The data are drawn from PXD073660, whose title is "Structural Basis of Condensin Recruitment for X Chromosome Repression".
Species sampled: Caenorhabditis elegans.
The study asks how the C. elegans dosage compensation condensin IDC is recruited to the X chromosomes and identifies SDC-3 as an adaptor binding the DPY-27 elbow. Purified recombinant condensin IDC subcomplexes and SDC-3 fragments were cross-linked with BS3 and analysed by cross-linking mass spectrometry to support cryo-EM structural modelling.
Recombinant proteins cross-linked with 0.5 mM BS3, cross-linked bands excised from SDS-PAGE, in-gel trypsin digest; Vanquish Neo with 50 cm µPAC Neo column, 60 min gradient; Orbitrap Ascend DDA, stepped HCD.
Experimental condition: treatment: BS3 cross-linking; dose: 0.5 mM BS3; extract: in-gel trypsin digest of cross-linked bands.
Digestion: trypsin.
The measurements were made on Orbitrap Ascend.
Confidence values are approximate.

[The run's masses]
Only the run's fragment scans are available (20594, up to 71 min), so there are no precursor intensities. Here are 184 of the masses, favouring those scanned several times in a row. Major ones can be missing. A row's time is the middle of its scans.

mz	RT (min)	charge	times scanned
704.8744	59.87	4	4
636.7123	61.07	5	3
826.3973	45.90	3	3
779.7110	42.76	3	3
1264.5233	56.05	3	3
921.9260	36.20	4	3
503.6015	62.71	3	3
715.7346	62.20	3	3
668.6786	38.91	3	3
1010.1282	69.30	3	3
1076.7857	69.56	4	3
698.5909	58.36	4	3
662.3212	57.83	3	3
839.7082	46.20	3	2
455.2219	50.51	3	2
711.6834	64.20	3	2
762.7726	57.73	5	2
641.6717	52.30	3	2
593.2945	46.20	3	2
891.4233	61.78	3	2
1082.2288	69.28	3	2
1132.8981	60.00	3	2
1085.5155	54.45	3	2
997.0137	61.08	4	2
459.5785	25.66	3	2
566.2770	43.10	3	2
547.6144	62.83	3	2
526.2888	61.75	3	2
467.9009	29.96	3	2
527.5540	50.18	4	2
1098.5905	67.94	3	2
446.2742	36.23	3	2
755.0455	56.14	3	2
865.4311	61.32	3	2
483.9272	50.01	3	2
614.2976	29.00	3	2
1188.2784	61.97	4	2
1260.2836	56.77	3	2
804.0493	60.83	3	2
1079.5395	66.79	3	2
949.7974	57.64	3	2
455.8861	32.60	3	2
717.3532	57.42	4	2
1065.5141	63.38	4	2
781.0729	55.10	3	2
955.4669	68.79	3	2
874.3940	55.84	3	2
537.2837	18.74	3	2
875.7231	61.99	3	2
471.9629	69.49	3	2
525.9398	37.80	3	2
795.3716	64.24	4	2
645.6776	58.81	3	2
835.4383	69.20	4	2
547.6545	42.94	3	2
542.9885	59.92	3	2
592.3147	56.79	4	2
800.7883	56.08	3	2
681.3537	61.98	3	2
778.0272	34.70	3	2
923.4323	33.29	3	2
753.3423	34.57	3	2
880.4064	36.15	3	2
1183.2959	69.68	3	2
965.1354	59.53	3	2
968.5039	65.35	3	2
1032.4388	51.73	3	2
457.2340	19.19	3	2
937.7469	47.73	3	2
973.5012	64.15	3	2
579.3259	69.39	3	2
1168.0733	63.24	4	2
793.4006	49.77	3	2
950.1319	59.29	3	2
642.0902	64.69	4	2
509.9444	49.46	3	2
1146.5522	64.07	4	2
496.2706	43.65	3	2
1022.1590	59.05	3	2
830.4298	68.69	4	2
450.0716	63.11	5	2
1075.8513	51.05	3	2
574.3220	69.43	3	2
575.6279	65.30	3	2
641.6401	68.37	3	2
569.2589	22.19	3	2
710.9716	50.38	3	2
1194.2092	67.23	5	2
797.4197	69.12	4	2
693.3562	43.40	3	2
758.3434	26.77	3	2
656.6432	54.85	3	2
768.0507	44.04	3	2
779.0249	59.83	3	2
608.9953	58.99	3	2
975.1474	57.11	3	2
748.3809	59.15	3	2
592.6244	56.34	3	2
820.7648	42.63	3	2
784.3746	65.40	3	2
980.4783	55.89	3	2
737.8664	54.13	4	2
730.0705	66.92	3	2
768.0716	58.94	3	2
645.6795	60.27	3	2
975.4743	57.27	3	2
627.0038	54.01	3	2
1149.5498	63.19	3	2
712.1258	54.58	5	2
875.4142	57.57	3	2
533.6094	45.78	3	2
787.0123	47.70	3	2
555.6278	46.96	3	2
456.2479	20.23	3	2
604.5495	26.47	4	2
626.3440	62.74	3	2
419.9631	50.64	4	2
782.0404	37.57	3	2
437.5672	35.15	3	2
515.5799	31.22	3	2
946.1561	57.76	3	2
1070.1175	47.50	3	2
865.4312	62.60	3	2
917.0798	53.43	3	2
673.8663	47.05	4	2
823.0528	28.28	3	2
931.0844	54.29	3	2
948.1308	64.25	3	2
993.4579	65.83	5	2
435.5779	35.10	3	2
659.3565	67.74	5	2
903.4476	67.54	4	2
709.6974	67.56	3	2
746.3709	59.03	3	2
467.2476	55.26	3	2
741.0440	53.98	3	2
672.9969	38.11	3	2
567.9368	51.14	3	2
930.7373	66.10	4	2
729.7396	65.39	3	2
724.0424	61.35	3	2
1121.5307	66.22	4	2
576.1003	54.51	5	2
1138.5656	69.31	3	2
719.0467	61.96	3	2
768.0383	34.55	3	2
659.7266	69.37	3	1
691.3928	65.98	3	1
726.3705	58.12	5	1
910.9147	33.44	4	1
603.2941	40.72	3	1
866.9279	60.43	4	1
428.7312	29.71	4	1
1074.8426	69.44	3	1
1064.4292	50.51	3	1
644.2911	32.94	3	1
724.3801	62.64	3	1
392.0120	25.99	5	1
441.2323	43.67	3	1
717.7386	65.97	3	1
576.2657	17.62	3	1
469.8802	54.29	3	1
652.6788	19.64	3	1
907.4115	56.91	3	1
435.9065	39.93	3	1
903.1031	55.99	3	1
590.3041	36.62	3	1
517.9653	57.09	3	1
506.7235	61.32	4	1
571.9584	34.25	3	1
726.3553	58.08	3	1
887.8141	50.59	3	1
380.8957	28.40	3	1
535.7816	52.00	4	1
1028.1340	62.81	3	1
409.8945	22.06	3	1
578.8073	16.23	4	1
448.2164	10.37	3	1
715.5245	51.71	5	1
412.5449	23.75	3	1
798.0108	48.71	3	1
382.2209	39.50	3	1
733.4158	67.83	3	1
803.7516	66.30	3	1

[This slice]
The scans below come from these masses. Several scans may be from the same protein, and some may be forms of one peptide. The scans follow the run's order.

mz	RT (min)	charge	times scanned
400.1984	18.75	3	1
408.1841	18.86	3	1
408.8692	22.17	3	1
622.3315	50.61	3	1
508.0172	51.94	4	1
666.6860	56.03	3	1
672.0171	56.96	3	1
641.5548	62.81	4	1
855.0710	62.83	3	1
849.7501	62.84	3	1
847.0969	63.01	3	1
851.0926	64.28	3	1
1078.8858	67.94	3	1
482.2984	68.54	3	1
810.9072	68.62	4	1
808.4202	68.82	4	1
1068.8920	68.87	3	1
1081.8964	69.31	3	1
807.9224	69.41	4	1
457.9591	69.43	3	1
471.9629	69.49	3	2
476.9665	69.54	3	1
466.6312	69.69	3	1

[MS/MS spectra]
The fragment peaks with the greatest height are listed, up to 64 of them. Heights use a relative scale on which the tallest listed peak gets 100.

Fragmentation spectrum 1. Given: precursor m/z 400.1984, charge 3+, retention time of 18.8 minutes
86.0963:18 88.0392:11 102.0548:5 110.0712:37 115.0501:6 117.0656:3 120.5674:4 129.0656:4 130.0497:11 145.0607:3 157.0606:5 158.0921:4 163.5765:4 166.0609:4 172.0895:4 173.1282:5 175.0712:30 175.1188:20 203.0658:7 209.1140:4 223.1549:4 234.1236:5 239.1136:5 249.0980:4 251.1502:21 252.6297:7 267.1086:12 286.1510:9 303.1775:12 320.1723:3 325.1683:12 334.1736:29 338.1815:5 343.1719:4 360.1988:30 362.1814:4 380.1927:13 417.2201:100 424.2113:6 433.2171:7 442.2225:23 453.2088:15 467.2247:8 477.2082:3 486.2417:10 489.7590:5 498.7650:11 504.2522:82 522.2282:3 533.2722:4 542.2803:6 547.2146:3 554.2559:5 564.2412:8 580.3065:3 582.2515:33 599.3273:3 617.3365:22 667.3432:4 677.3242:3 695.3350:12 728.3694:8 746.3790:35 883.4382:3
Peak assignments:
175.1188	y1
303.1775	y2
360.1988	y3
417.2201	y4
209.1140	y4^2
504.2522	y5
252.6297	y5^2
617.3365	y6
746.3790	y7
883.4382	y8
442.2225	y8^2
498.7650	y9^2
542.2803	y10^2
203.0658	b2
453.2088	b4
582.2515	b5
695.3350	b6
158.0921	y1-NH3
286.1510	y2-NH3
343.1719	y3-NH3
172.0895	y3-NH3^2
486.2417	y5-H2O
599.3273	y6-H2O
728.3694	y7-H2O
433.2171	y8-H2O^2
489.7590	y9-H2O^2
533.2722	y10-H2O^2
564.2412	b5-H2O
677.3242	b6-H2O
88.0392	a1
175.0712	a2
554.2559	a5
667.3432	a6
115.0501	internal GG
117.0656	internal SG-CO
145.0607	internal SG
223.1549	internal LH-CO
239.1136	internal HE-CO
249.0980	internal HE-H2O
251.1502	internal LH
267.1086	internal HE
320.1723	internal SLH-H2O
338.1815	internal SLH
362.1814	internal LHE-H2O
380.1927	internal LHE
467.2247	internal SLHE
86.0963	imm L/I
102.0548	imm E
110.0712	imm H
Best hit: DSLHELSGGQR
Conf.: 99%
Protein: Mitotic chromosome and X-chromosome-associated protein mix-1 (mix-1, Q09591)

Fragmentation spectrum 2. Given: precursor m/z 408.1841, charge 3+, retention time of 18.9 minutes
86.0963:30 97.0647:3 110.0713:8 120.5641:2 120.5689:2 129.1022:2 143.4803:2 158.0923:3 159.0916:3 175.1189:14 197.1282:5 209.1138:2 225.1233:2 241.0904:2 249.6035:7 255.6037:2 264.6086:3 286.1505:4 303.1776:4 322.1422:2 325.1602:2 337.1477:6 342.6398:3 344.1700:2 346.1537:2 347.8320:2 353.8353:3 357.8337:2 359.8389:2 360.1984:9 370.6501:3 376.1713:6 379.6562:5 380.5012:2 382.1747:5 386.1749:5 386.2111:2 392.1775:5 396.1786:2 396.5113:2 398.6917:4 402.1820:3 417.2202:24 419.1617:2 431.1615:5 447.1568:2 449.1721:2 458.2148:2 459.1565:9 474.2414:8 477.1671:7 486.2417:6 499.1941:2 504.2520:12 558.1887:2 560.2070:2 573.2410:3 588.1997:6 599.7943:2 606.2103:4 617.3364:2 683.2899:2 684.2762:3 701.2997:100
Compared with scan 1, this peptide measures about 23.96 Da heavier. Shared peaks include that scan's y1, y2, y3, y4, y4^2, y5 and y6. Shifted by that mass: scan 1's b4 to 477.1671, b5 to 606.2103.
Peak assignments:
175.1189	y1
303.1776	y2
360.1984	y3
417.2202	y4
209.1138	y4^2
504.2520	y5
617.3364	y6
477.1671	b4
606.2103	b5
158.0923	y1-NH3
286.1505	y2-NH3
486.2417	y5-H2O
459.1565	b4-H2O
588.1997	b5-H2O
449.1721	a4
402.1820	precursor-H2O^3
86.0963	imm L/I
110.0713	imm H
Best hit: DSLHELSGGQR with an aluminium ion in place of three protons (+23.958 Da) (unlocalised)
Conf.: 90%
Protein: Mitotic chromosome and X-chromosome-associated protein mix-1 (mix-1, Q09591)

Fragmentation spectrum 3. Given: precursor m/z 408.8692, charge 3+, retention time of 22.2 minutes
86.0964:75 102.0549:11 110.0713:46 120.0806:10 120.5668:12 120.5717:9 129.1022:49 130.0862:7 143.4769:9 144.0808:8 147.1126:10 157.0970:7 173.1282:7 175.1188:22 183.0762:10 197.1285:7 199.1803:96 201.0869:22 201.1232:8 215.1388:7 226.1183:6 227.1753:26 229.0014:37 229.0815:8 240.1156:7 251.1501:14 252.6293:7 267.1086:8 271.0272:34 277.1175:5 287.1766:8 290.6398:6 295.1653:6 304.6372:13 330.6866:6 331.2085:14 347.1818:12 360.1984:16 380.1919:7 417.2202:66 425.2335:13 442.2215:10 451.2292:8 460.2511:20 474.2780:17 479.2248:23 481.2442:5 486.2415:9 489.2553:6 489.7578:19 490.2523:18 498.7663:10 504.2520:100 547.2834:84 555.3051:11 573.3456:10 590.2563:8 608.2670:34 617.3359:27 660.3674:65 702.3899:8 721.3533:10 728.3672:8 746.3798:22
Relative to scan 1, this peptide measures about 26.01 Da heavier. Recurring here: that scan's y3, y4, y5, y5^2, y6, y7, y8^2 and y9^2. Moved by the same mass: scan 1's b2 to 229.0815, b4 to 479.2248, b5 to 608.2670, b6 to 721.3533.
Peak assignments:
175.1188	y1
360.1984	y3
417.2202	y4
504.2520	y5
252.6293	y5^2
617.3359	y6
746.3798	y7
442.2215	y8^2
498.7663	y9^2
229.0815	b2
479.2248	b4
240.1156	b4^2
608.2670	b5
304.6372	b5^2
721.3533	b6
486.2415	y5-H2O
728.3672	y7-H2O
489.7578	y9-H2O^2
490.2523	y9-NH3^2
590.2563	b5-H2O
201.0869	a2
451.2292	a4
173.1282	internal SL-CO
201.1232	internal SL
251.1501	internal LH
267.1086	internal HE
380.1919	internal LHE
86.0964	imm L/I
102.0549	imm E
110.0713	imm H
Best hit: [+26.0157]-DSLHELSGGQR
Conf.: 75%
Also possible: something unlisted, probability 25%
Protein: Mitotic chromosome and X-chromosome-associated protein mix-1 (mix-1, Q09591), if the peptide is right

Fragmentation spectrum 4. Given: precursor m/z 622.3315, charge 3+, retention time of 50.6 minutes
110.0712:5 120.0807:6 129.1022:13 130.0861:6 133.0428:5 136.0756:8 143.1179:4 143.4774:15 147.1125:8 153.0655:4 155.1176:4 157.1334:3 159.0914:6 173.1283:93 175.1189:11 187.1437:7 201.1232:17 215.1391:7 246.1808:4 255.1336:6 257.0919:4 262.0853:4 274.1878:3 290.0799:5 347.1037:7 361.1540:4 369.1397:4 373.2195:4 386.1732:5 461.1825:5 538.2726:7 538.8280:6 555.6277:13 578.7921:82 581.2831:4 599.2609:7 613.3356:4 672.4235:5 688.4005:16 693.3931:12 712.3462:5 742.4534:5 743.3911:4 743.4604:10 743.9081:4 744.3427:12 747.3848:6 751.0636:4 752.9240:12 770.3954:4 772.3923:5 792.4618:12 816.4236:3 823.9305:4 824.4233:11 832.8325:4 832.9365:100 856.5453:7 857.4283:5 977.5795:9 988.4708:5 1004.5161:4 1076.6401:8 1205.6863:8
Peak assignments:
147.1125	y1
246.1808	y2
173.1283	y3^2
693.3931	y7
792.4618	y8
977.5795	y9
1076.6401	y10
538.8280	y10^2
1205.6863	y11
688.4005	y13^2
752.9240	y14^2
832.9365	y15^2
555.6277	y15^3
201.1232	b2
361.1540	b3
129.1022	y1-H2O
130.0861	y1-NH3
823.9305	y15-H2O^2
824.4233	y15-NH3^2
262.0853	internal C[+57.0215]E-CO
290.0799	internal C[+57.0215]E
347.1037	internal C[+57.0215]EG
120.0807	imm F
133.0428	imm C(cam)
Best hit: TVC[+57.0215]EGLEVK[+57.0215]VSFGGVVK
Conf.: 90%
Protein: Mitotic chromosome and X-chromosome-associated protein mix-1 (mix-1, Q09591)

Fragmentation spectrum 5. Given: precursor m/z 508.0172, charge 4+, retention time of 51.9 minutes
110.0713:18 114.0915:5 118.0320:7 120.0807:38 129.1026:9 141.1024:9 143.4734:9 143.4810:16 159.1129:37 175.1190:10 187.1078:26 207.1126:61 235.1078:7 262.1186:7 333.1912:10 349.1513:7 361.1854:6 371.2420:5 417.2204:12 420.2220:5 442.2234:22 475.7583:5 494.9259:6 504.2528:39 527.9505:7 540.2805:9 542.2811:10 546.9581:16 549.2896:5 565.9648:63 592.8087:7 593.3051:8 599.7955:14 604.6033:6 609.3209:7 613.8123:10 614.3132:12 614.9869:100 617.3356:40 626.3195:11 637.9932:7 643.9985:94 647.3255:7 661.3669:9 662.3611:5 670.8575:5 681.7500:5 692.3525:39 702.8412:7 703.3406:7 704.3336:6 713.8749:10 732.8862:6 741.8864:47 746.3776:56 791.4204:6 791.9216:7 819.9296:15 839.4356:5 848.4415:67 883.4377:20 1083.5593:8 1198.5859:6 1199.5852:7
Against scan 1, the neutral mass is about 830.47 Da heavier. Shared peaks include scan 1's y1, y4, y5, y6, y7, y8, y8^2 and y10^2.
Peak assignments:
175.1190	y1
417.2204	y4
504.2528	y5
617.3356	y6
746.3776	y7
883.4377	y8
442.2234	y8^2
1083.5593	y10
542.2811	y10^2
1198.5859	y11
599.7955	y11^2
692.3525	y12^2
741.8864	y13^2
494.9259	y13^3
791.4204	y14^2
527.9505	y14^3
819.9296	y15^2
546.9581	y15^3
848.4415	y16^2
565.9648	y16^3
614.9869	y17^3
643.9985	y18^3
187.1078	b2
732.8862	y13-H2O^2
839.4356	y16-H2O^2
159.1129	a2
207.1126	internal SF-CO
235.1078	internal SF
262.1186	internal FGG
349.1513	internal SFGG
361.1854	internal FGGV
110.0713	imm H
120.0807	imm F
791.9216	y14^2 13C
1199.5852	y11 13C
Best hit: VSFGGVVK[+57.0215]DSLHELSGGQR
Conf.: 90%
Protein: Mitotic chromosome and X-chromosome-associated protein mix-1 (mix-1, Q09591)

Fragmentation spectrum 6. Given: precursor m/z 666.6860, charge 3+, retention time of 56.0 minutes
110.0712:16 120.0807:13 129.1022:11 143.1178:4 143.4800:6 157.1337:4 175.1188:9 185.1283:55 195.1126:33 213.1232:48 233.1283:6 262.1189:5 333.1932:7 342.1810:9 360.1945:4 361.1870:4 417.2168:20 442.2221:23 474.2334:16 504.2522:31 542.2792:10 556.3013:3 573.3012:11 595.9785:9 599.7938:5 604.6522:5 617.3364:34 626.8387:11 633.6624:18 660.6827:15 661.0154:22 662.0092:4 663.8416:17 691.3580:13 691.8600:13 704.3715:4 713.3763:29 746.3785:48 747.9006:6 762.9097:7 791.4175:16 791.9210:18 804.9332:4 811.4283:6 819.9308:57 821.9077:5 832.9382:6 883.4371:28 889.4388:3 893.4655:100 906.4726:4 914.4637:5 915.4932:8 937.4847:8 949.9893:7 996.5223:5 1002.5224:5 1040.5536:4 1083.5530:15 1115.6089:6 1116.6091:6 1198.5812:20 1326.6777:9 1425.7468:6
Relative to scan 5, this peptide measures about 31.00 Da lighter. Recurring here: that scan's y6, y7, y8, y8^2, y10, y10^2, y11 and y11^2.
Peak assignments:
175.1188	y1
504.2522	y5
617.3364	y6
746.3785	y7
883.4371	y8
442.2221	y8^2
996.5223	y9
1083.5530	y10
542.2792	y10^2
1198.5812	y11
599.7938	y11^2
1326.6777	y12
663.8416	y12^2
1425.7468	y13
713.3763	y13^2
762.9097	y14^2
893.4655	y17^2
595.9785	y17^3
213.1232	b2
360.1945	b3
417.2168	b4
474.2334	b5
573.3012	b6
915.4932	b9
1002.5224	b10
1115.6089	b11
626.8387	b12^2
691.3580	b13^2
747.9006	b14^2
791.4175	b15^2
819.9308	b16^2
704.3715	y13-H2O^2
195.1126	b2-H2O
342.1810	b3-H2O
185.1283	a2
660.6827	precursor-H2O^3
661.0154	precursor-NH3^3
262.1189	internal FGG
361.1870	internal FGGV
110.0712	imm H
120.0807	imm F
691.8600	b13^2 13C
791.9210	b15^2 13C
1116.6091	b11 13C
Best hit: [+26.0157]-VSFGGVVKDSLHELSGGQR
Conf.: 65%
Also possible: something unlisted, probability 35%
Protein: Mitotic chromosome and X-chromosome-associated protein mix-1 (mix-1, Q09591), if the peptide is right

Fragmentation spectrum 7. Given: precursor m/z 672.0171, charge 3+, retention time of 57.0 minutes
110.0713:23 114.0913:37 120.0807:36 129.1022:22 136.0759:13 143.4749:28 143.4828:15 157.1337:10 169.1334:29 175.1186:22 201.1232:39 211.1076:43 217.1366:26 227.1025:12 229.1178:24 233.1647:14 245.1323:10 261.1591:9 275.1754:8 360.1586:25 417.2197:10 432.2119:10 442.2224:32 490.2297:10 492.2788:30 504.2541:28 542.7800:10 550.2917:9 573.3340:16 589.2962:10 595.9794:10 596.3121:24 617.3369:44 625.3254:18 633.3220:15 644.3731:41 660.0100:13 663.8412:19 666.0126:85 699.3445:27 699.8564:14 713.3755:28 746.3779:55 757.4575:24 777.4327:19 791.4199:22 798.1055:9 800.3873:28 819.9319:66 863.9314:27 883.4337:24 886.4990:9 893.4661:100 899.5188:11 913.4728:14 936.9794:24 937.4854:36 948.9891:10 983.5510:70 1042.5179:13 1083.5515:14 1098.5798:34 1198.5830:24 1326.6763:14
Relative to scan 5, this peptide measures about 15.01 Da lighter. Shared peaks include scan 5's y4, y5, y6, y7, y8, y8^2, y10 and y11.
Peak assignments:
175.1186	y1
417.2197	y4
504.2541	y5
617.3369	y6
746.3779	y7
883.4337	y8
442.2224	y8^2
1083.5515	y10
1198.5830	y11
1326.6763	y12
663.8412	y12^2
713.3755	y13^2
791.4199	y15^2
819.9319	y16^2
893.4661	y17^2
595.9794	y17^3
936.9794	y18^2
229.1178	b2
490.2297	b5
589.2962	b6
211.1076	b2-H2O
913.4728	b9-H2O
114.0913	a1
201.1232	a2
666.0126	precursor-H2O^3
110.0713	imm H
120.0807	imm F
937.4854	y18^2 13C
Best hit: [+42.0106]-VSFGGVVKDSLHELSGGQR
Conf.: 85%
Also possible: something unlisted, probability 15%
Protein: Mitotic chromosome and X-chromosome-associated protein mix-1 (mix-1, Q09591)

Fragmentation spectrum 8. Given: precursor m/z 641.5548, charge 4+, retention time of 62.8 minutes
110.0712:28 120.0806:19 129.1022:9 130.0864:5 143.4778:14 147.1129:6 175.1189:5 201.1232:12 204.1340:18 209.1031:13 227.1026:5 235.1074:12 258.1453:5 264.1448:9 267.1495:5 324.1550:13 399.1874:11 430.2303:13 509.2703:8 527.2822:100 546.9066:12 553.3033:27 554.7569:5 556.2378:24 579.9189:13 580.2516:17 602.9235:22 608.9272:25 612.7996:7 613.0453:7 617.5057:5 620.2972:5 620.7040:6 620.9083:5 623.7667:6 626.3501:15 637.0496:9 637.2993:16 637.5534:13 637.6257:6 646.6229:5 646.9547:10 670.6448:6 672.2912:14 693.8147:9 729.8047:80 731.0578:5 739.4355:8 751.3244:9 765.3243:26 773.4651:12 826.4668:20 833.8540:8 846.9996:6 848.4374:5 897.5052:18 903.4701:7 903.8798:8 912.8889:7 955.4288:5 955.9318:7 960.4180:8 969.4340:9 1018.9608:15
Peak assignments:
147.1129	y1
204.1340	y2
430.2303	y4
527.2822	y5
264.1448	y5^2
626.3501	y6
739.4355	y7
826.4668	y8
897.5052	y9
553.3033	y11^2
833.8540	b14^2
912.8889	b16^2
969.4340	b17^2
1018.9608	b18^2
129.1022	y1-H2O
130.0864	y1-NH3
509.2703	y5-H2O
903.8798	b16-H2O^2
960.4180	b17-H2O^2
637.0496	precursor-H2O^4
637.2993	precursor-NH3^4
201.1232	internal SL
209.1031	internal AH
227.1026	internal PE
324.1550	internal PPE
110.0712	imm H
120.0806	imm F
637.5534	precursor-NH3^4 13C
Best hit: DFGQIFNC[+57.0215]LLPDAHASLVPPEGK + a calcium ion in place of two protons (+37.947 Da) (site open)
Conf.: 40%
Also possible: something unlisted, probability 60%
Protein: Mitotic chromosome and X-chromosome-associated protein mix-1 (mix-1, Q09591), if the peptide is right

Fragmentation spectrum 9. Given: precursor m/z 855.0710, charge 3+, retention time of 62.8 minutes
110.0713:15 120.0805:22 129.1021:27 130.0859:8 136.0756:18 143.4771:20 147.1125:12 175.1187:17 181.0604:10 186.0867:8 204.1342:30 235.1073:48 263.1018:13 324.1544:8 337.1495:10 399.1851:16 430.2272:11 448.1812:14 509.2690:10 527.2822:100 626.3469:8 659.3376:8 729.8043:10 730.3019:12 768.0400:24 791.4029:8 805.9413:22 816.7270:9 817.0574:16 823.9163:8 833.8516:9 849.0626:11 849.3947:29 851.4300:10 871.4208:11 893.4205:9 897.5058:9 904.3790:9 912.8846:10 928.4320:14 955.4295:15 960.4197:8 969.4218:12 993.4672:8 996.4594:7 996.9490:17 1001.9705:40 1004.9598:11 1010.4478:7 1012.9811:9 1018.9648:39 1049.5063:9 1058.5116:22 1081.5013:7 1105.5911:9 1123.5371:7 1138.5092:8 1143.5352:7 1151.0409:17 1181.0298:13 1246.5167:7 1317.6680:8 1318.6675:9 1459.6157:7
Peak assignments: no ion series assigned
Best hit: unknown

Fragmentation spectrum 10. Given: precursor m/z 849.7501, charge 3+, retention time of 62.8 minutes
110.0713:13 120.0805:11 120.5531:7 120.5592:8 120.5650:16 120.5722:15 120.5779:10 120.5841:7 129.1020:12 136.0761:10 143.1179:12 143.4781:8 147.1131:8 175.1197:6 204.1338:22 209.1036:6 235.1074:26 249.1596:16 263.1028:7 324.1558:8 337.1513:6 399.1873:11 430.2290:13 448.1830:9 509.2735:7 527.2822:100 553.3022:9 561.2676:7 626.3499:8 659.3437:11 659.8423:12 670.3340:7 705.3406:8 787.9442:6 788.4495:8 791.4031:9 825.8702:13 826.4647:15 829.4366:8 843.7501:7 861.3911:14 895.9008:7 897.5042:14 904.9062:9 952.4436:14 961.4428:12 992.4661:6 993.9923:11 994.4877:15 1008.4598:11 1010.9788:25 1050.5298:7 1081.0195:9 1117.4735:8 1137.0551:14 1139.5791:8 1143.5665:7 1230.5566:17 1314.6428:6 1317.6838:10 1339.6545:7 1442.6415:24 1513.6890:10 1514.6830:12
Peak assignments: no ion series assigned
Best hit: none found

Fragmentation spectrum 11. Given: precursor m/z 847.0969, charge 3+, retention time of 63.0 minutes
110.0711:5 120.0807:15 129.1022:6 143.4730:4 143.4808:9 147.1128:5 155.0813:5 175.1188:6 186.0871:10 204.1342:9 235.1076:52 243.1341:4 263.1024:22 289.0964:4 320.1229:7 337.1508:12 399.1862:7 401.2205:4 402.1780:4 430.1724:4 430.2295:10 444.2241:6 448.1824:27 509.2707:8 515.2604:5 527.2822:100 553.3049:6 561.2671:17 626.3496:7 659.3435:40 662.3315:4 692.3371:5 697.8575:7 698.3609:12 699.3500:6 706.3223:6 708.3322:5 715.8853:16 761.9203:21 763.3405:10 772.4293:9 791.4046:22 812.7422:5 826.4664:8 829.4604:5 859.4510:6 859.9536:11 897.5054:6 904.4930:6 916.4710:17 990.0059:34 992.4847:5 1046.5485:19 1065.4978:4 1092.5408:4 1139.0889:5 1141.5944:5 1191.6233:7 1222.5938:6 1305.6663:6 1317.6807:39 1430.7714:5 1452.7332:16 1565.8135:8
Peak assignments:
147.1128	y1
204.1342	y2
430.2295	y4
527.2822	y5
626.3496	y6
826.4664	y8
897.5054	y9
553.3049	y11^2
1317.6807	y13
659.3435	y13^2
1430.7714	y14
715.8853	y14^2
772.4293	y15^2
859.4510	y16^2
916.4710	y17^2
990.0059	y18^2
1046.5485	y19^2
1139.0889	y21^2
263.1024	b2
320.1229	b3
448.1824	b4
561.2671	b5
708.3322	b6
1222.5938	b10
129.1022	y1-H2O
509.2707	y5-H2O
430.1724	b4-H2O
235.1076	a2
186.0871	internal GQ
289.0964	internal NC[+71.0371]
401.2205	internal C[+71.0371]LL
402.1780	internal NC[+71.0371]L
515.2604	internal NC[+71.0371]LL
110.0711	imm H
120.0807	imm F
859.9536	y16^2 13C
Best hit: DFGQIFNC[+71.0371]LLPDAHASLVPPEGK
Conf.: 90%
Protein: Mitotic chromosome and X-chromosome-associated protein mix-1 (mix-1, Q09591)

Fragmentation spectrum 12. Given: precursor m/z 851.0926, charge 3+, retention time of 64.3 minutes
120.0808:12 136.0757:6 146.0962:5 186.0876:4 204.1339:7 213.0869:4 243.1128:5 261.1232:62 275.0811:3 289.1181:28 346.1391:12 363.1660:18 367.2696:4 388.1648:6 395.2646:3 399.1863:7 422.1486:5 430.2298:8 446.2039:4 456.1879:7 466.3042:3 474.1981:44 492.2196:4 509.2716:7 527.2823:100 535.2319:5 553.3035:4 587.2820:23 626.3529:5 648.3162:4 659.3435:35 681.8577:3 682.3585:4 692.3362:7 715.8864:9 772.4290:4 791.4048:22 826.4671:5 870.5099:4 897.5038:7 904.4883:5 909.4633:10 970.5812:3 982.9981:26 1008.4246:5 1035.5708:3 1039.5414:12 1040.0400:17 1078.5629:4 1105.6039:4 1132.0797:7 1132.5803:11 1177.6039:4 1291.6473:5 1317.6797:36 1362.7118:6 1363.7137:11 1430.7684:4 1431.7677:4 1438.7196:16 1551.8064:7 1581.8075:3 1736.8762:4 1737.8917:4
Compared with scan 11, this peptide measures about 11.99 Da heavier. Recurring here: that scan's y8, y9, y11^2, y13, y13^2, y14, y14^2 and y15^2.
Peak assignments:
204.1339	y2
430.2298	y4
527.2823	y5
626.3529	y6
826.4671	y8
897.5038	y9
1105.6039	y11
553.3035	y11^2
1317.6797	y13
659.3435	y13^2
1430.7684	y14
715.8864	y14^2
772.4290	y15^2
909.4633	y17^2
982.9981	y18^2
1039.5414	y19^2
1132.0797	y21^2
289.1181	b2
346.1391	b3
474.1981	b4
587.2820	b5
1008.4246	b8
509.2716	y5-H2O
456.1879	b4-H2O
261.1232	a2
446.2039	a4
186.0876	internal GQ
213.0869	internal PD
275.0811	internal NC[+57.0215]
388.1648	internal NC[+57.0215]L
422.1486	internal FNC[+57.0215]
492.2196	internal PDAHA
535.2319	internal IFNC[+57.0215]
120.0808	imm F
1040.0400	y19^2 13C
1132.5803	y21^2 13C
1431.7677	y14 13C
Best hit: [+26.0157]-DFGQIFNC[+57.0215]LLPDAHASLVPPEGK
Conf.: 85%
Also possible: something unlisted, probability 15%
Protein: Mitotic chromosome and X-chromosome-associated protein mix-1 (mix-1, Q09591)

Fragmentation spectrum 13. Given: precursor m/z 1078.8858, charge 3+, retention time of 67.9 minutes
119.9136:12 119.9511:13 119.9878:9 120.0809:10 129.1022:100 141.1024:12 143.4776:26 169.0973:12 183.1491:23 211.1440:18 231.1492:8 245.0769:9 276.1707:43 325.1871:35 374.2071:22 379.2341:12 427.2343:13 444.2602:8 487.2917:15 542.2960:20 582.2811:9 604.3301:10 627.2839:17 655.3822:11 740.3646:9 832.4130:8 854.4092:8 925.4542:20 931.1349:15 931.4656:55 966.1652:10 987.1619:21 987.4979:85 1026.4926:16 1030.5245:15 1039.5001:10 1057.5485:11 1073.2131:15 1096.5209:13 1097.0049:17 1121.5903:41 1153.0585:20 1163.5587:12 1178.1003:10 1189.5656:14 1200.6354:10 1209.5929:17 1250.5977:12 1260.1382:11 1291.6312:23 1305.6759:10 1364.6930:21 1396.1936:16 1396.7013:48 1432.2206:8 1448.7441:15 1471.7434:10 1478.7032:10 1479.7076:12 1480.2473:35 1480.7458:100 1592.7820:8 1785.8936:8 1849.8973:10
Peak assignments:
627.2839	y5
740.3646	y6
854.4092	y7
925.4542	y8
1026.4926	y9
1163.5587	y10
582.2811	y10^2
1250.5977	y11
1478.7032	y13
1096.5209	y20^2
1153.0585	y21^2
1209.5929	y22^2
1396.1936	y25^2
1480.2473	y27^2
987.1619	y27^3
276.1707	b2
444.2602	b4
129.1022	y1-H2O
1471.7434	y27-NH3^2
427.2343	b4-NH3
1479.7076	b27-NH3^2
1057.5485	precursor-CH4SO^3
1073.2131	precursor-NH3^3
374.2071	internal PLY
379.2341	internal PAPL
487.2917	internal PLYI
542.2960	internal PAPLY
655.3822	internal PAPLYI
120.0809	imm F
1396.7013	y25^2 13C
1480.7458	y27^2 13C
Best hit: FKPAPLYILDEVDAALDLSHTANIGM[+31.9898]M[+15.9949]IK
Conf.: 40%
Also possible: something unlisted, probability 60%
Protein: Mitotic chromosome and X-chromosome-associated protein mix-1 (mix-1, Q09591), if the peptide is right

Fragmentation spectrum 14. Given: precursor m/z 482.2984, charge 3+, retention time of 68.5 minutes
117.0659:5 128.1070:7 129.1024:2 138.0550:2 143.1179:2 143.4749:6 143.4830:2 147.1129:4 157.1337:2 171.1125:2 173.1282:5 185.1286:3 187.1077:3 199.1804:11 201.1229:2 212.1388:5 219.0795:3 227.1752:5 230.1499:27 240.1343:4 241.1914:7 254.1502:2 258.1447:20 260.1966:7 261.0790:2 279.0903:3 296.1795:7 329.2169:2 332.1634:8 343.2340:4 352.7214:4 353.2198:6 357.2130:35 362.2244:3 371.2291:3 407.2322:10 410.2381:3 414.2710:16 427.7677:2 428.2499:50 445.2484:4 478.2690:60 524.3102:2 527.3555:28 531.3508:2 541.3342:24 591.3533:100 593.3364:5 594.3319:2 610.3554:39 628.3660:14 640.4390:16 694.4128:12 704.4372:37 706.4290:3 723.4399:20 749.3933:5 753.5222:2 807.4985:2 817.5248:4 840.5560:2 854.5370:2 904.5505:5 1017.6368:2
Peak assignments:
147.1129	y1
260.1966	y2
407.2322	y3
478.2690	y4
591.3533	y5
296.1795	y5^2
704.4372	y6
352.7214	y6^2
817.5248	y7
904.5505	y8
1017.6368	y9
258.1447	b2
357.2130	b3
428.2499	b4
541.3342	b5
628.3660	b6
854.5370	b8
129.1024	y1-H2O
343.2340	y3-CH4SO
414.2710	y4-CH4SO
527.3555	y5-CH4SO
640.4390	y6-CH4SO
753.5222	y7-CH4SO
840.5560	y8-CH4SO
240.1343	b2-H2O
410.2381	b4-H2O
610.3554	b6-H2O
723.4399	b7-H2O
117.0659	a1
230.1499	a2
329.2169	a3
143.1179	internal VA-CO
157.1337	internal AL-CO
171.1125	internal VA
173.1282	internal LS-CO
185.1286	internal AL
199.1804	internal LI-CO
201.1229	internal LS
219.0795	internal AM[+15.9949]
227.1752	internal LI
332.1634	internal LAM[+15.9949]
371.2291	internal VALS
445.2484	internal ILAM[+15.9949]
Best hit: [+57.0215]-SLVALSLILAM[+15.9949]LK
Conf.: 75%
Also possible: something unlisted, probability 25%
Protein: Mitotic chromosome and X-chromosome-associated protein mix-1 (mix-1, Q09591), if the peptide is right

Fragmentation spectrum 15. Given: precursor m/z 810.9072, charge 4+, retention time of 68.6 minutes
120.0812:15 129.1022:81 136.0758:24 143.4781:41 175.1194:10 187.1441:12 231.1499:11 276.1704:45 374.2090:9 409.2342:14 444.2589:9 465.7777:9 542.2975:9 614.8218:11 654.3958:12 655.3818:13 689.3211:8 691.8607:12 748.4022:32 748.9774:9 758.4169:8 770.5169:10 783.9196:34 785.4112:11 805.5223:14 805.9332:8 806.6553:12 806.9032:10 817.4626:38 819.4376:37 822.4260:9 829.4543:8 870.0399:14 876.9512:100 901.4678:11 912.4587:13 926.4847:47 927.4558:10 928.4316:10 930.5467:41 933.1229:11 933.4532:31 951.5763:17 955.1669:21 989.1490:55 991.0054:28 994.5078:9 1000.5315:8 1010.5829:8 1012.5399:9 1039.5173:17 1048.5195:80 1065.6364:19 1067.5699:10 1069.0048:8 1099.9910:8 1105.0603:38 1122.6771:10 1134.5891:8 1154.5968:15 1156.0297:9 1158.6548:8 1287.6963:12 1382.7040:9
Peak assignments:
822.4260	y7
994.5078	y9
1156.0297	y21^2
933.1229	y25^3
989.1490	y27^3
276.1704	b2
444.2589	b4
654.3958	b6
817.4626	b7
409.2342	b7^2
930.5467	b8
465.7777	b8^2
1158.6548	b10
1287.6963	b11
129.1022	y1-H2O
829.4543	y8-CH4SO
1067.5699	y10-CH4SO
1154.5968	y11-CH4SO
1382.7040	y13-CH4SO
806.9032	y15-H2O^2
806.6553	precursor-NH3^4
374.2090	internal PLY
542.2975	internal PAPLY
655.3818	internal PAPLYI
120.0812	imm F
136.0758	imm Y
933.4532	y25^3 13C
Best hit: FKPAPLYILDEVDAALDLSHTANIGMM[+15.9949]IK with a potassium ion in place of a proton (+37.956 Da); the site is not settled
Conf.: 20%
Also possible: FKPAPLYILDEVDAALDLSHTANIGM[+15.9949]MIK with a potassium ion in place of a proton (+37.956 Da) (unlocalised), probability 20%; something unlisted, probability 60%
The site of the modification is ambiguous.
Protein: Mitotic chromosome and X-chromosome-associated protein mix-1 (mix-1, Q09591), if the peptide is right

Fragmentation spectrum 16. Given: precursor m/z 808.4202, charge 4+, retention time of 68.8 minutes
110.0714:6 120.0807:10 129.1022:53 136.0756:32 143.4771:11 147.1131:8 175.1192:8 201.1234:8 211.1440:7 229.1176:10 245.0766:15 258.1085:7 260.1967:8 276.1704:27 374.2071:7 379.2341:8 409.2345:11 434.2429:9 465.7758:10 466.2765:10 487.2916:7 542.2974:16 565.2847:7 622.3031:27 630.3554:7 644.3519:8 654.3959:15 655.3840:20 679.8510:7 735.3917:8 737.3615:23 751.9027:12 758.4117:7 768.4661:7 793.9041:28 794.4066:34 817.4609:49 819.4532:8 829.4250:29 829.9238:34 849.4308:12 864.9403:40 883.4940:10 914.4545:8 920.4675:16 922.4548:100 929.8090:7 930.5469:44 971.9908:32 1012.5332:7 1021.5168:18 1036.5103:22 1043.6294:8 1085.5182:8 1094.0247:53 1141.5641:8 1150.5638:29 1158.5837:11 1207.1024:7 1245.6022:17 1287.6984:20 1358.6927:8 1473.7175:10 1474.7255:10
Peak assignments:
147.1131	y1
260.1967	y2
829.9238	y15^2
929.8090	y25^3
276.1704	b2
654.3959	b6
817.4609	b7
409.2345	b7^2
930.5469	b8
465.7758	b8^2
1043.6294	b9
1287.6984	b11
644.3519	b11^2
129.1022	y1-H2O
374.2071	y3-NH3
1085.5182	y20-H2O^2
258.1085	internal DAA
379.2341	internal PAPL
487.2916	internal PLYI
542.2974	internal PAPLY
655.3840	internal PAPLYI
110.0714	imm H
120.0807	imm F
136.0756	imm Y
466.2765	b8^2 13C
Best hit: FKPAPLYILDEVDAALDLSHT[+27.9949]ANIGM[+15.9949]MIK
Conf.: 15%
Also possible: FKPAPLYILDEVDAALDLS[+27.9949]HTANIGM[+15.9949]MIK, probability 10%; FKPAPLYILDEVDAALDLS[+27.9949]HTANIGMM[+15.9949]IK, probability 10%; something unlisted, probability 65%
The site of the modification is ambiguous.
Protein: Mitotic chromosome and X-chromosome-associated protein mix-1 (mix-1, Q09591), if the peptide is right

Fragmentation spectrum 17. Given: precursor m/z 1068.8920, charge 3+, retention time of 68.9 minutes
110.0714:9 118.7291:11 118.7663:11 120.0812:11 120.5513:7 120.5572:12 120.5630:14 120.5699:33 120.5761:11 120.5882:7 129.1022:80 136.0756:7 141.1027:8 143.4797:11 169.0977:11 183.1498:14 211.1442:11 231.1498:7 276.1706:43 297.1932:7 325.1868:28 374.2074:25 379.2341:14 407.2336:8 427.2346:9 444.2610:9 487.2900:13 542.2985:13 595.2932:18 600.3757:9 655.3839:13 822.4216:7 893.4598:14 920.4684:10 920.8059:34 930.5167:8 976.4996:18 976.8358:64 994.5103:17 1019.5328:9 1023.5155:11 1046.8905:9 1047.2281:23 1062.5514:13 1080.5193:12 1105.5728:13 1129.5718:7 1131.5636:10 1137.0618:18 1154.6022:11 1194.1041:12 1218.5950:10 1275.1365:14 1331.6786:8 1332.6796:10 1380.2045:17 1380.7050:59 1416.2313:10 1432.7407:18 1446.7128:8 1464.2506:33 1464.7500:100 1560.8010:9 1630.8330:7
Peak assignments:
407.2336	y3
595.2932	y5
822.4216	y7
893.4598	y8
994.5103	y9
1131.5636	y10
1218.5950	y11
1331.6786	y12
1446.7128	y13
1630.8330	y15
1080.5193	y20^2
1137.0618	y21^2
1275.1365	y23^2
1380.2045	y25^2
1464.2506	y27^2
276.1706	b2
444.2610	b4
129.1022	y1-H2O
976.4996	y9-H2O
1154.6022	y11-CH4SO
427.2346	b4-NH3
1046.8905	precursor-CH4SO^3
1062.5514	precursor-NH3^3
297.1932	internal KPA
374.2074	internal PLY
379.2341	internal PAPL
487.2900	internal PLYI
542.2985	internal PAPLY
600.3757	internal PLYIL
655.3839	internal PAPLYI
110.0714	imm H
120.0812	imm F
136.0756	imm Y
1047.2281	precursor-CH4SO^3 13C
1332.6796	y12 13C
1380.7050	y25^2 13C
1464.7500	y27^2 13C
Best hit: FKPAPLYILDEVDAALDLSHTANIGMM[+15.9949]IK as its M+2 isotope
Conf.: 90%
Also possible: FKPAPLYILDEVDAALDLSHTANIGM[+15.9949]MIK as its M+2 isotope, probability 10%
The site of the modification is ambiguous.
Protein: Mitotic chromosome and X-chromosome-associated protein mix-1 (mix-1, Q09591)

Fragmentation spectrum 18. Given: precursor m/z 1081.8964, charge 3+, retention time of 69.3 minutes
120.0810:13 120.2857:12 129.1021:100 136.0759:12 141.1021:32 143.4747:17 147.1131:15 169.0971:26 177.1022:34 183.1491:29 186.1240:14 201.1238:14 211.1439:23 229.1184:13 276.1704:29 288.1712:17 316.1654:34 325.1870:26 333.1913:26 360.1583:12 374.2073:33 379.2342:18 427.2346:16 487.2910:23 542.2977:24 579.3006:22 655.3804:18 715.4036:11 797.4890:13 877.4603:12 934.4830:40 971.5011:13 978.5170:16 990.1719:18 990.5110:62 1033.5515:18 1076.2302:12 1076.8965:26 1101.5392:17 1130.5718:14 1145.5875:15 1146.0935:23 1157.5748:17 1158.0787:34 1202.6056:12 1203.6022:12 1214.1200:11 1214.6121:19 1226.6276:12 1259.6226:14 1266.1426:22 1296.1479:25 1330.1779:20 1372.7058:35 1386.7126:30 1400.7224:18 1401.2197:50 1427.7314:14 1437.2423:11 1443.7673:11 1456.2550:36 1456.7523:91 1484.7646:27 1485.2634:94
Peak assignments:
147.1131	y1
579.3006	y5
877.4603	y8
978.5170	y9
1259.6226	y11
1372.7058	y12
1157.5748	y21^2
1214.1200	y22^2
1400.7224	y25^2
1484.7646	y27^2
990.1719	y27^3
276.1704	b2
129.1021	y1-H2O
374.2073	y3-NH3
1427.7314	y26-NH3^2
427.2346	b4-NH3
1076.2302	precursor-NH3^3
120.0810	imm F
136.0759	imm Y
1158.0787	y21^2 13C
1214.6121	y22^2 13C
1401.2197	y25^2 13C
Best hit: FKPAPLYILDEVDAALDLSH[+57.0215]TANIGMMIK
Conf.: 25%
Also possible: something unlisted, probability 75%
Protein: Mitotic chromosome and X-chromosome-associated protein mix-1 (mix-1, Q09591), if the peptide is right

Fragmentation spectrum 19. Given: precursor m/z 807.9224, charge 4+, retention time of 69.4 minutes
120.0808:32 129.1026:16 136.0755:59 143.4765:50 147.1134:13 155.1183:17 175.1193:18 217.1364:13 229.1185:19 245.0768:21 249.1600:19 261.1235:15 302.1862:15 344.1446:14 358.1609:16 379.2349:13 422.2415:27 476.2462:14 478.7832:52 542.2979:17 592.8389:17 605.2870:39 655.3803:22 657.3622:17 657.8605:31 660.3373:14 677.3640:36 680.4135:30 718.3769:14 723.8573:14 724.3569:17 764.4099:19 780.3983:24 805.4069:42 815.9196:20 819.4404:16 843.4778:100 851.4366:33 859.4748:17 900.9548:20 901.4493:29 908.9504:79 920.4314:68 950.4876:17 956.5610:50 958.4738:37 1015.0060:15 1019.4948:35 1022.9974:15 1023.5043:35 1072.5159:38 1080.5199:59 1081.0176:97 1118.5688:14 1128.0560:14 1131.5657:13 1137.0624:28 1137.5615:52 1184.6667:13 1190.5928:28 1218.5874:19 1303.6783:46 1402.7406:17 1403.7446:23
Peak assignments:
147.1134	y1
1131.5657	y10
1218.5874	y11
723.8573	y13^2
780.3983	y14^2
815.9196	y15^2
851.4366	y16^2
908.9504	y17^2
1022.9974	y19^2
1080.5199	y20^2
1137.0624	y21^2
302.1862	b2
680.4135	b6
843.4778	b7
422.2415	b7^2
956.5610	b8
478.7832	b8^2
1184.6667	b10
592.8389	b10^2
657.3622	b11^2
764.4099	b13^2
129.1026	y1-H2O
261.1235	y4-NH3^2
819.4404	y16-CH4SO^2
1128.0560	y21-H2O^2
229.1185	internal LD
245.0768	internal DE
344.1446	internal DEV
358.1609	internal LDE
379.2349	internal PAPL
542.2979	internal PAPLY
655.3803	internal PAPLYI
120.0808	imm F
136.0755	imm Y
724.3569	y13^2 13C
1023.5043	y19^2 13C
1081.0176	y20^2 13C
1137.5615	y21^2 13C
Best hit: [+26.0157]-FKPAPLYILDEVDAALDLSHTANIGM[+15.9949]MIK
Conf.: 25%
Also possible: [+26.0157]-FKPAPLYILDEVDAALDLSHTANIGMM[+15.9949]IK, probability 25%; something unlisted, probability 50%
The site of the modification is ambiguous.
Protein: Mitotic chromosome and X-chromosome-associated protein mix-1 (mix-1, Q09591), if the peptide is right

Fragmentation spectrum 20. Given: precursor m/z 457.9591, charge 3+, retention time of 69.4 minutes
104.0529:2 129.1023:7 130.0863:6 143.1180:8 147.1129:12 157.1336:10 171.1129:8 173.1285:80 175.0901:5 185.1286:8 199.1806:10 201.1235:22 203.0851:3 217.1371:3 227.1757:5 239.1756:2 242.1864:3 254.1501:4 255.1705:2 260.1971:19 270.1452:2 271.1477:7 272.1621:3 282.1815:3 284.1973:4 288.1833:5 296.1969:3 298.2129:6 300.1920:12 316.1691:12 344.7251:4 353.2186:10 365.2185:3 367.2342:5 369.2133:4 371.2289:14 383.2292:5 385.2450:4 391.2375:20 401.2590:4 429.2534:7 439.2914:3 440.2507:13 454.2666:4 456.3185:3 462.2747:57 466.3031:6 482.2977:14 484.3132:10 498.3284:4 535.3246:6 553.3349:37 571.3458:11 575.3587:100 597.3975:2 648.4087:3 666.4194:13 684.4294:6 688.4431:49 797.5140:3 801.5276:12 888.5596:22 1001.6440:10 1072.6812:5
Peak assignments:
147.1129	y1
260.1971	y2
391.2375	y3
462.2747	y4
575.3587	y5
288.1833	y5^2
688.4431	y6
344.7251	y6^2
801.5276	y7
888.5596	y8
1001.6440	y9
1072.6812	y10
201.1235	b2
300.1920	b3
371.2289	b4
484.3132	b5
571.3458	b6
684.4294	b7
797.5140	b8
129.1023	y1-H2O
130.0863	y1-NH3
242.1864	y2-H2O
282.1815	b3-H2O
353.2186	b4-H2O
466.3031	b5-H2O
553.3349	b6-H2O
666.4194	b7-H2O
173.1285	a2
456.3185	a5
143.1180	internal VA-CO
157.1336	internal AL-CO
171.1129	internal VA
175.0901	internal AM-CO
185.1286	internal AL
199.1806	internal LI-CO
203.0851	internal AM
227.1757	internal LI
254.1501	internal ALS-H2O
272.1621	internal ALS
284.1973	internal LVA
298.2129	internal ILA
316.1691	internal LAM
385.2450	internal ALSL
429.2534	internal ILAM
104.0529	imm M
Best hit: SLVALSLILAMLK
Conf.: 99%
Protein: Mitotic chromosome and X-chromosome-associated protein mix-1 (mix-1, Q09591)

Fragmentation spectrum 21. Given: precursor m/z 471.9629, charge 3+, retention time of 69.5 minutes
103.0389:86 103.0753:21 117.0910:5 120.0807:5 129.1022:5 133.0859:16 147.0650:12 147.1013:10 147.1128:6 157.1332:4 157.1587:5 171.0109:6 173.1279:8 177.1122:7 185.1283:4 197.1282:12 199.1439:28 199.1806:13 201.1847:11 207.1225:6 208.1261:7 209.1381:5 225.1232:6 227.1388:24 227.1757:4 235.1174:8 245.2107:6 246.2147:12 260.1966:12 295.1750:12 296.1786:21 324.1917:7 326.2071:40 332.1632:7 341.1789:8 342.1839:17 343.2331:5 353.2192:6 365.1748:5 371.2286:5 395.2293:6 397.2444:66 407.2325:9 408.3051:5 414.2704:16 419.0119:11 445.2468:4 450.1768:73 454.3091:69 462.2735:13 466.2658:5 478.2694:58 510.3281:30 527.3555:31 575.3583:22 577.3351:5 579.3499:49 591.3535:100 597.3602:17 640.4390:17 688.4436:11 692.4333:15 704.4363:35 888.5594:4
Peak assignments:
147.1128	y1
260.1966	y2
407.2325	y3
478.2694	y4
591.3535	y5
296.1786	y5^2
704.4363	y6
227.1388	b2
326.2071	b3
397.2444	b4
510.3281	b5
597.3602	b6
129.1022	y1-H2O
343.2331	y3-CH4SO
414.2704	y4-CH4SO
527.3555	y5-CH4SO
640.4390	y6-CH4SO
579.3499	b6-H2O
692.4333	b7-H2O
199.1439	a2
157.1332	internal AL-CO
185.1283	internal AL
199.1806	internal LI-CO
227.1757	internal LI
332.1632	internal LAM[+15.9949]
371.2286	internal VALS
445.2468	internal ILAM[+15.9949]
Best hit: [+26.0157]-SLVALSLILAM[+15.9949]LK
Conf.: 90%
Protein: Mitotic chromosome and X-chromosome-associated protein mix-1 (mix-1, Q09591)

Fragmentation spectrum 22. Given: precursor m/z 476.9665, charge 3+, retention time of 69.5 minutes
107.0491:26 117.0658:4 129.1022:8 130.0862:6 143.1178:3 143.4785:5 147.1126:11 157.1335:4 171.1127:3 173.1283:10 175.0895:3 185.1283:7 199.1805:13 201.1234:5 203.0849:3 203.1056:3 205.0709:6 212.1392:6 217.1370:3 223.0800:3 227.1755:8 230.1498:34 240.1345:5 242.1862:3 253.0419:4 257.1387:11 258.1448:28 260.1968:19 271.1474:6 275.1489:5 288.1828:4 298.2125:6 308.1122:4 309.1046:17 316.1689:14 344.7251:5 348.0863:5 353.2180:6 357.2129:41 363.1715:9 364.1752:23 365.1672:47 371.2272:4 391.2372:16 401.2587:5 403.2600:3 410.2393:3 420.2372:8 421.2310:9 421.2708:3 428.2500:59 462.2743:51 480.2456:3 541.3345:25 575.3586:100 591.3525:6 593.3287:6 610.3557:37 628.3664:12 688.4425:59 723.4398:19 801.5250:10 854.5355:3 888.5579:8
Against scan 20, this peptide measures about 57.02 Da heavier. The peaks in common include that scan's y3, y4, y5, y5^2, y6, y6^2, y7 and y8. Shifted by that mass: that scan's b2 to 258.1448, b3 to 357.2129, b4 to 428.2500, b5 to 541.3345, b6 to 628.3664.
Peak assignments:
147.1126	y1
260.1968	y2
391.2372	y3
462.2743	y4
575.3586	y5
288.1828	y5^2
688.4425	y6
344.7251	y6^2
801.5250	y7
888.5579	y8
258.1448	b2
357.2129	b3
428.2500	b4
541.3345	b5
628.3664	b6
854.5355	b8
129.1022	y1-H2O
130.0862	y1-NH3
242.1862	y2-H2O
240.1345	b2-H2O
410.2393	b4-H2O
610.3557	b6-H2O
723.4398	b7-H2O
117.0658	a1
230.1498	a2
143.1178	internal VA-CO
157.1335	internal AL-CO
171.1127	internal VA
173.1283	internal LS-CO
175.0895	internal AM-CO
185.1283	internal AL
199.1805	internal LI-CO
201.1234	internal LS
203.0849	internal AM
227.1755	internal LI
298.2125	internal ILA
316.1689	internal LAM
371.2272	internal VALS
Best hit: [+57.0215]-SLVALSLILAMLK
Conf.: 75%
Also possible: something unlisted, probability 25%
Protein: Mitotic chromosome and X-chromosome-associated protein mix-1 (mix-1, Q09591), if the peptide is right

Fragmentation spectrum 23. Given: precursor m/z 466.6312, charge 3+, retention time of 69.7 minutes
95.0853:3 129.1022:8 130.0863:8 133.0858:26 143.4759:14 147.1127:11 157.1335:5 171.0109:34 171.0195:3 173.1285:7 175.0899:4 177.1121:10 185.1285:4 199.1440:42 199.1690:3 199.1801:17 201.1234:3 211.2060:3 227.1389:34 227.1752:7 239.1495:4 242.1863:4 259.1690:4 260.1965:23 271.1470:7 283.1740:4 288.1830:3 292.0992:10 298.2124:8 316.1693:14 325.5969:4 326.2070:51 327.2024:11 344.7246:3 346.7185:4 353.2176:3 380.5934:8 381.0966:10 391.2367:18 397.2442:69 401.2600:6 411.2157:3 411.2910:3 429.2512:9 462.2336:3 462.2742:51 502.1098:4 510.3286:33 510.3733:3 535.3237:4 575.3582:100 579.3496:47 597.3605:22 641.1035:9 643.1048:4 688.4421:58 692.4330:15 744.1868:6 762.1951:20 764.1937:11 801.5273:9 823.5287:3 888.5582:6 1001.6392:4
Compared with scan 21, this peptide measures about 16.00 Da lighter. The peaks in common include scan 21's b2, b3, b4, b5, b6, y1 and y2. Shifted by that mass, divided by the ion's charge: scan 21's y3 to 391.2367, y4 to 462.2742, y5 to 575.3582, y5^2 to 288.1830, y6 to 688.4421.
Peak assignments:
147.1127	y1
260.1965	y2
391.2367	y3
462.2742	y4
575.3582	y5
288.1830	y5^2
688.4421	y6
344.7246	y6^2
801.5273	y7
888.5582	y8
1001.6392	y9
227.1389	b2
326.2070	b3
397.2442	b4
510.3286	b5
597.3605	b6
823.5287	b8
129.1022	y1-H2O
130.0863	y1-NH3
242.1863	y2-H2O
579.3496	b6-H2O
692.4330	b7-H2O
199.1440	a2
298.2124	a3
157.1335	internal AL-CO
173.1285	internal LS-CO
185.1285	internal AL
199.1801	internal LI-CO
201.1234	internal LS
227.1752	internal LI
316.1693	internal LAM
429.2512	internal ILAM
Best hit: [+26.0157]-SLVALSLILAMLK
Conf.: 90%
Protein: Mitotic chromosome and X-chromosome-associated protein mix-1 (mix-1, Q09591)

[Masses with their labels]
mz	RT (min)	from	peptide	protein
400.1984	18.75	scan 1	DSLHELSGGQR	mix-1
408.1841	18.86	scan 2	DSLHELSGGQR with an aluminium ion in place of three protons (+23.958 Da); the site is not settled	mix-1
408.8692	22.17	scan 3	[+26.0157]-DSLHELSGGQR (uncertain)	mix-1, if the peptide is right
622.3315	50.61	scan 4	TVC[+57.0215]EGLEVK[+57.0215]VSFGGVVK	mix-1
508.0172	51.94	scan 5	VSFGGVVK[+57.0215]DSLHELSGGQR	mix-1
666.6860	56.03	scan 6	[+26.0157]-VSFGGVVKDSLHELSGGQR (uncertain)	mix-1, if the peptide is right
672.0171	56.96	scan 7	[+42.0106]-VSFGGVVKDSLHELSGGQR	mix-1
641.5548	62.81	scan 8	DFGQIFNC[+57.0215]LLPDAHASLVPPEGK, carrying a calcium ion in place of two protons (+37.947 Da) at an undetermined site (only a guess)	mix-1, if the peptide is right
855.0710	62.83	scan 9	unknown	-
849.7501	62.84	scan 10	unknown	-
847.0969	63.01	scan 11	DFGQIFNC[+71.0371]LLPDAHASLVPPEGK	mix-1
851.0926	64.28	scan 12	[+26.0157]-DFGQIFNC[+57.0215]LLPDAHASLVPPEGK	mix-1
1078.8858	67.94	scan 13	FKPAPLYILDEVDAALDLSHTANIGM[+31.9898]M[+15.9949]IK (only a guess)	mix-1, if the peptide is right
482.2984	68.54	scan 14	[+57.0215]-SLVALSLILAM[+15.9949]LK (uncertain)	mix-1, if the peptide is right
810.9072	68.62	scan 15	FKPAPLYILDEVDAALDLSHTANIGMM[+15.9949]IK + a potassium ion in place of a proton (+37.956 Da) (site open) (only a guess)	mix-1, if the peptide is right
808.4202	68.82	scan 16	FKPAPLYILDEVDAALDLSHT[+27.9949]ANIGM[+15.9949]MIK (only a guess)	mix-1, if the peptide is right
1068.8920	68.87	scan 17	FKPAPLYILDEVDAALDLSHTANIGMM[+15.9949]IK as its M+2 isotope (site uncertain)	mix-1
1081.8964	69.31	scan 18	FKPAPLYILDEVDAALDLSH[+57.0215]TANIGMMIK (only a guess)	mix-1, if the peptide is right
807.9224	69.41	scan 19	[+26.0157]-FKPAPLYILDEVDAALDLSHTANIGM[+15.9949]MIK (only a guess)	mix-1, if the peptide is right
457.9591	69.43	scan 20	SLVALSLILAMLK	mix-1
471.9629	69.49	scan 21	[+26.0157]-SLVALSLILAM[+15.9949]LK	mix-1
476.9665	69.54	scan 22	[+57.0215]-SLVALSLILAMLK (uncertain)	mix-1, if the peptide is right
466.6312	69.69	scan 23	[+26.0157]-SLVALSLILAMLK	mix-1

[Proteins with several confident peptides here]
- Scans 1, 2, 4, 5, 7, 11, 12, 17, 20, 21 and 23: 6 peptides of Mitotic chromosome and X-chromosome-associated protein mix-1 (mix-1, Q09591). These scans cover residues 1055-1147 of its 1244 residues. Scans 3, 6, 8, 13, 14, 15, 16, 18, 19 and 22 may belong here too.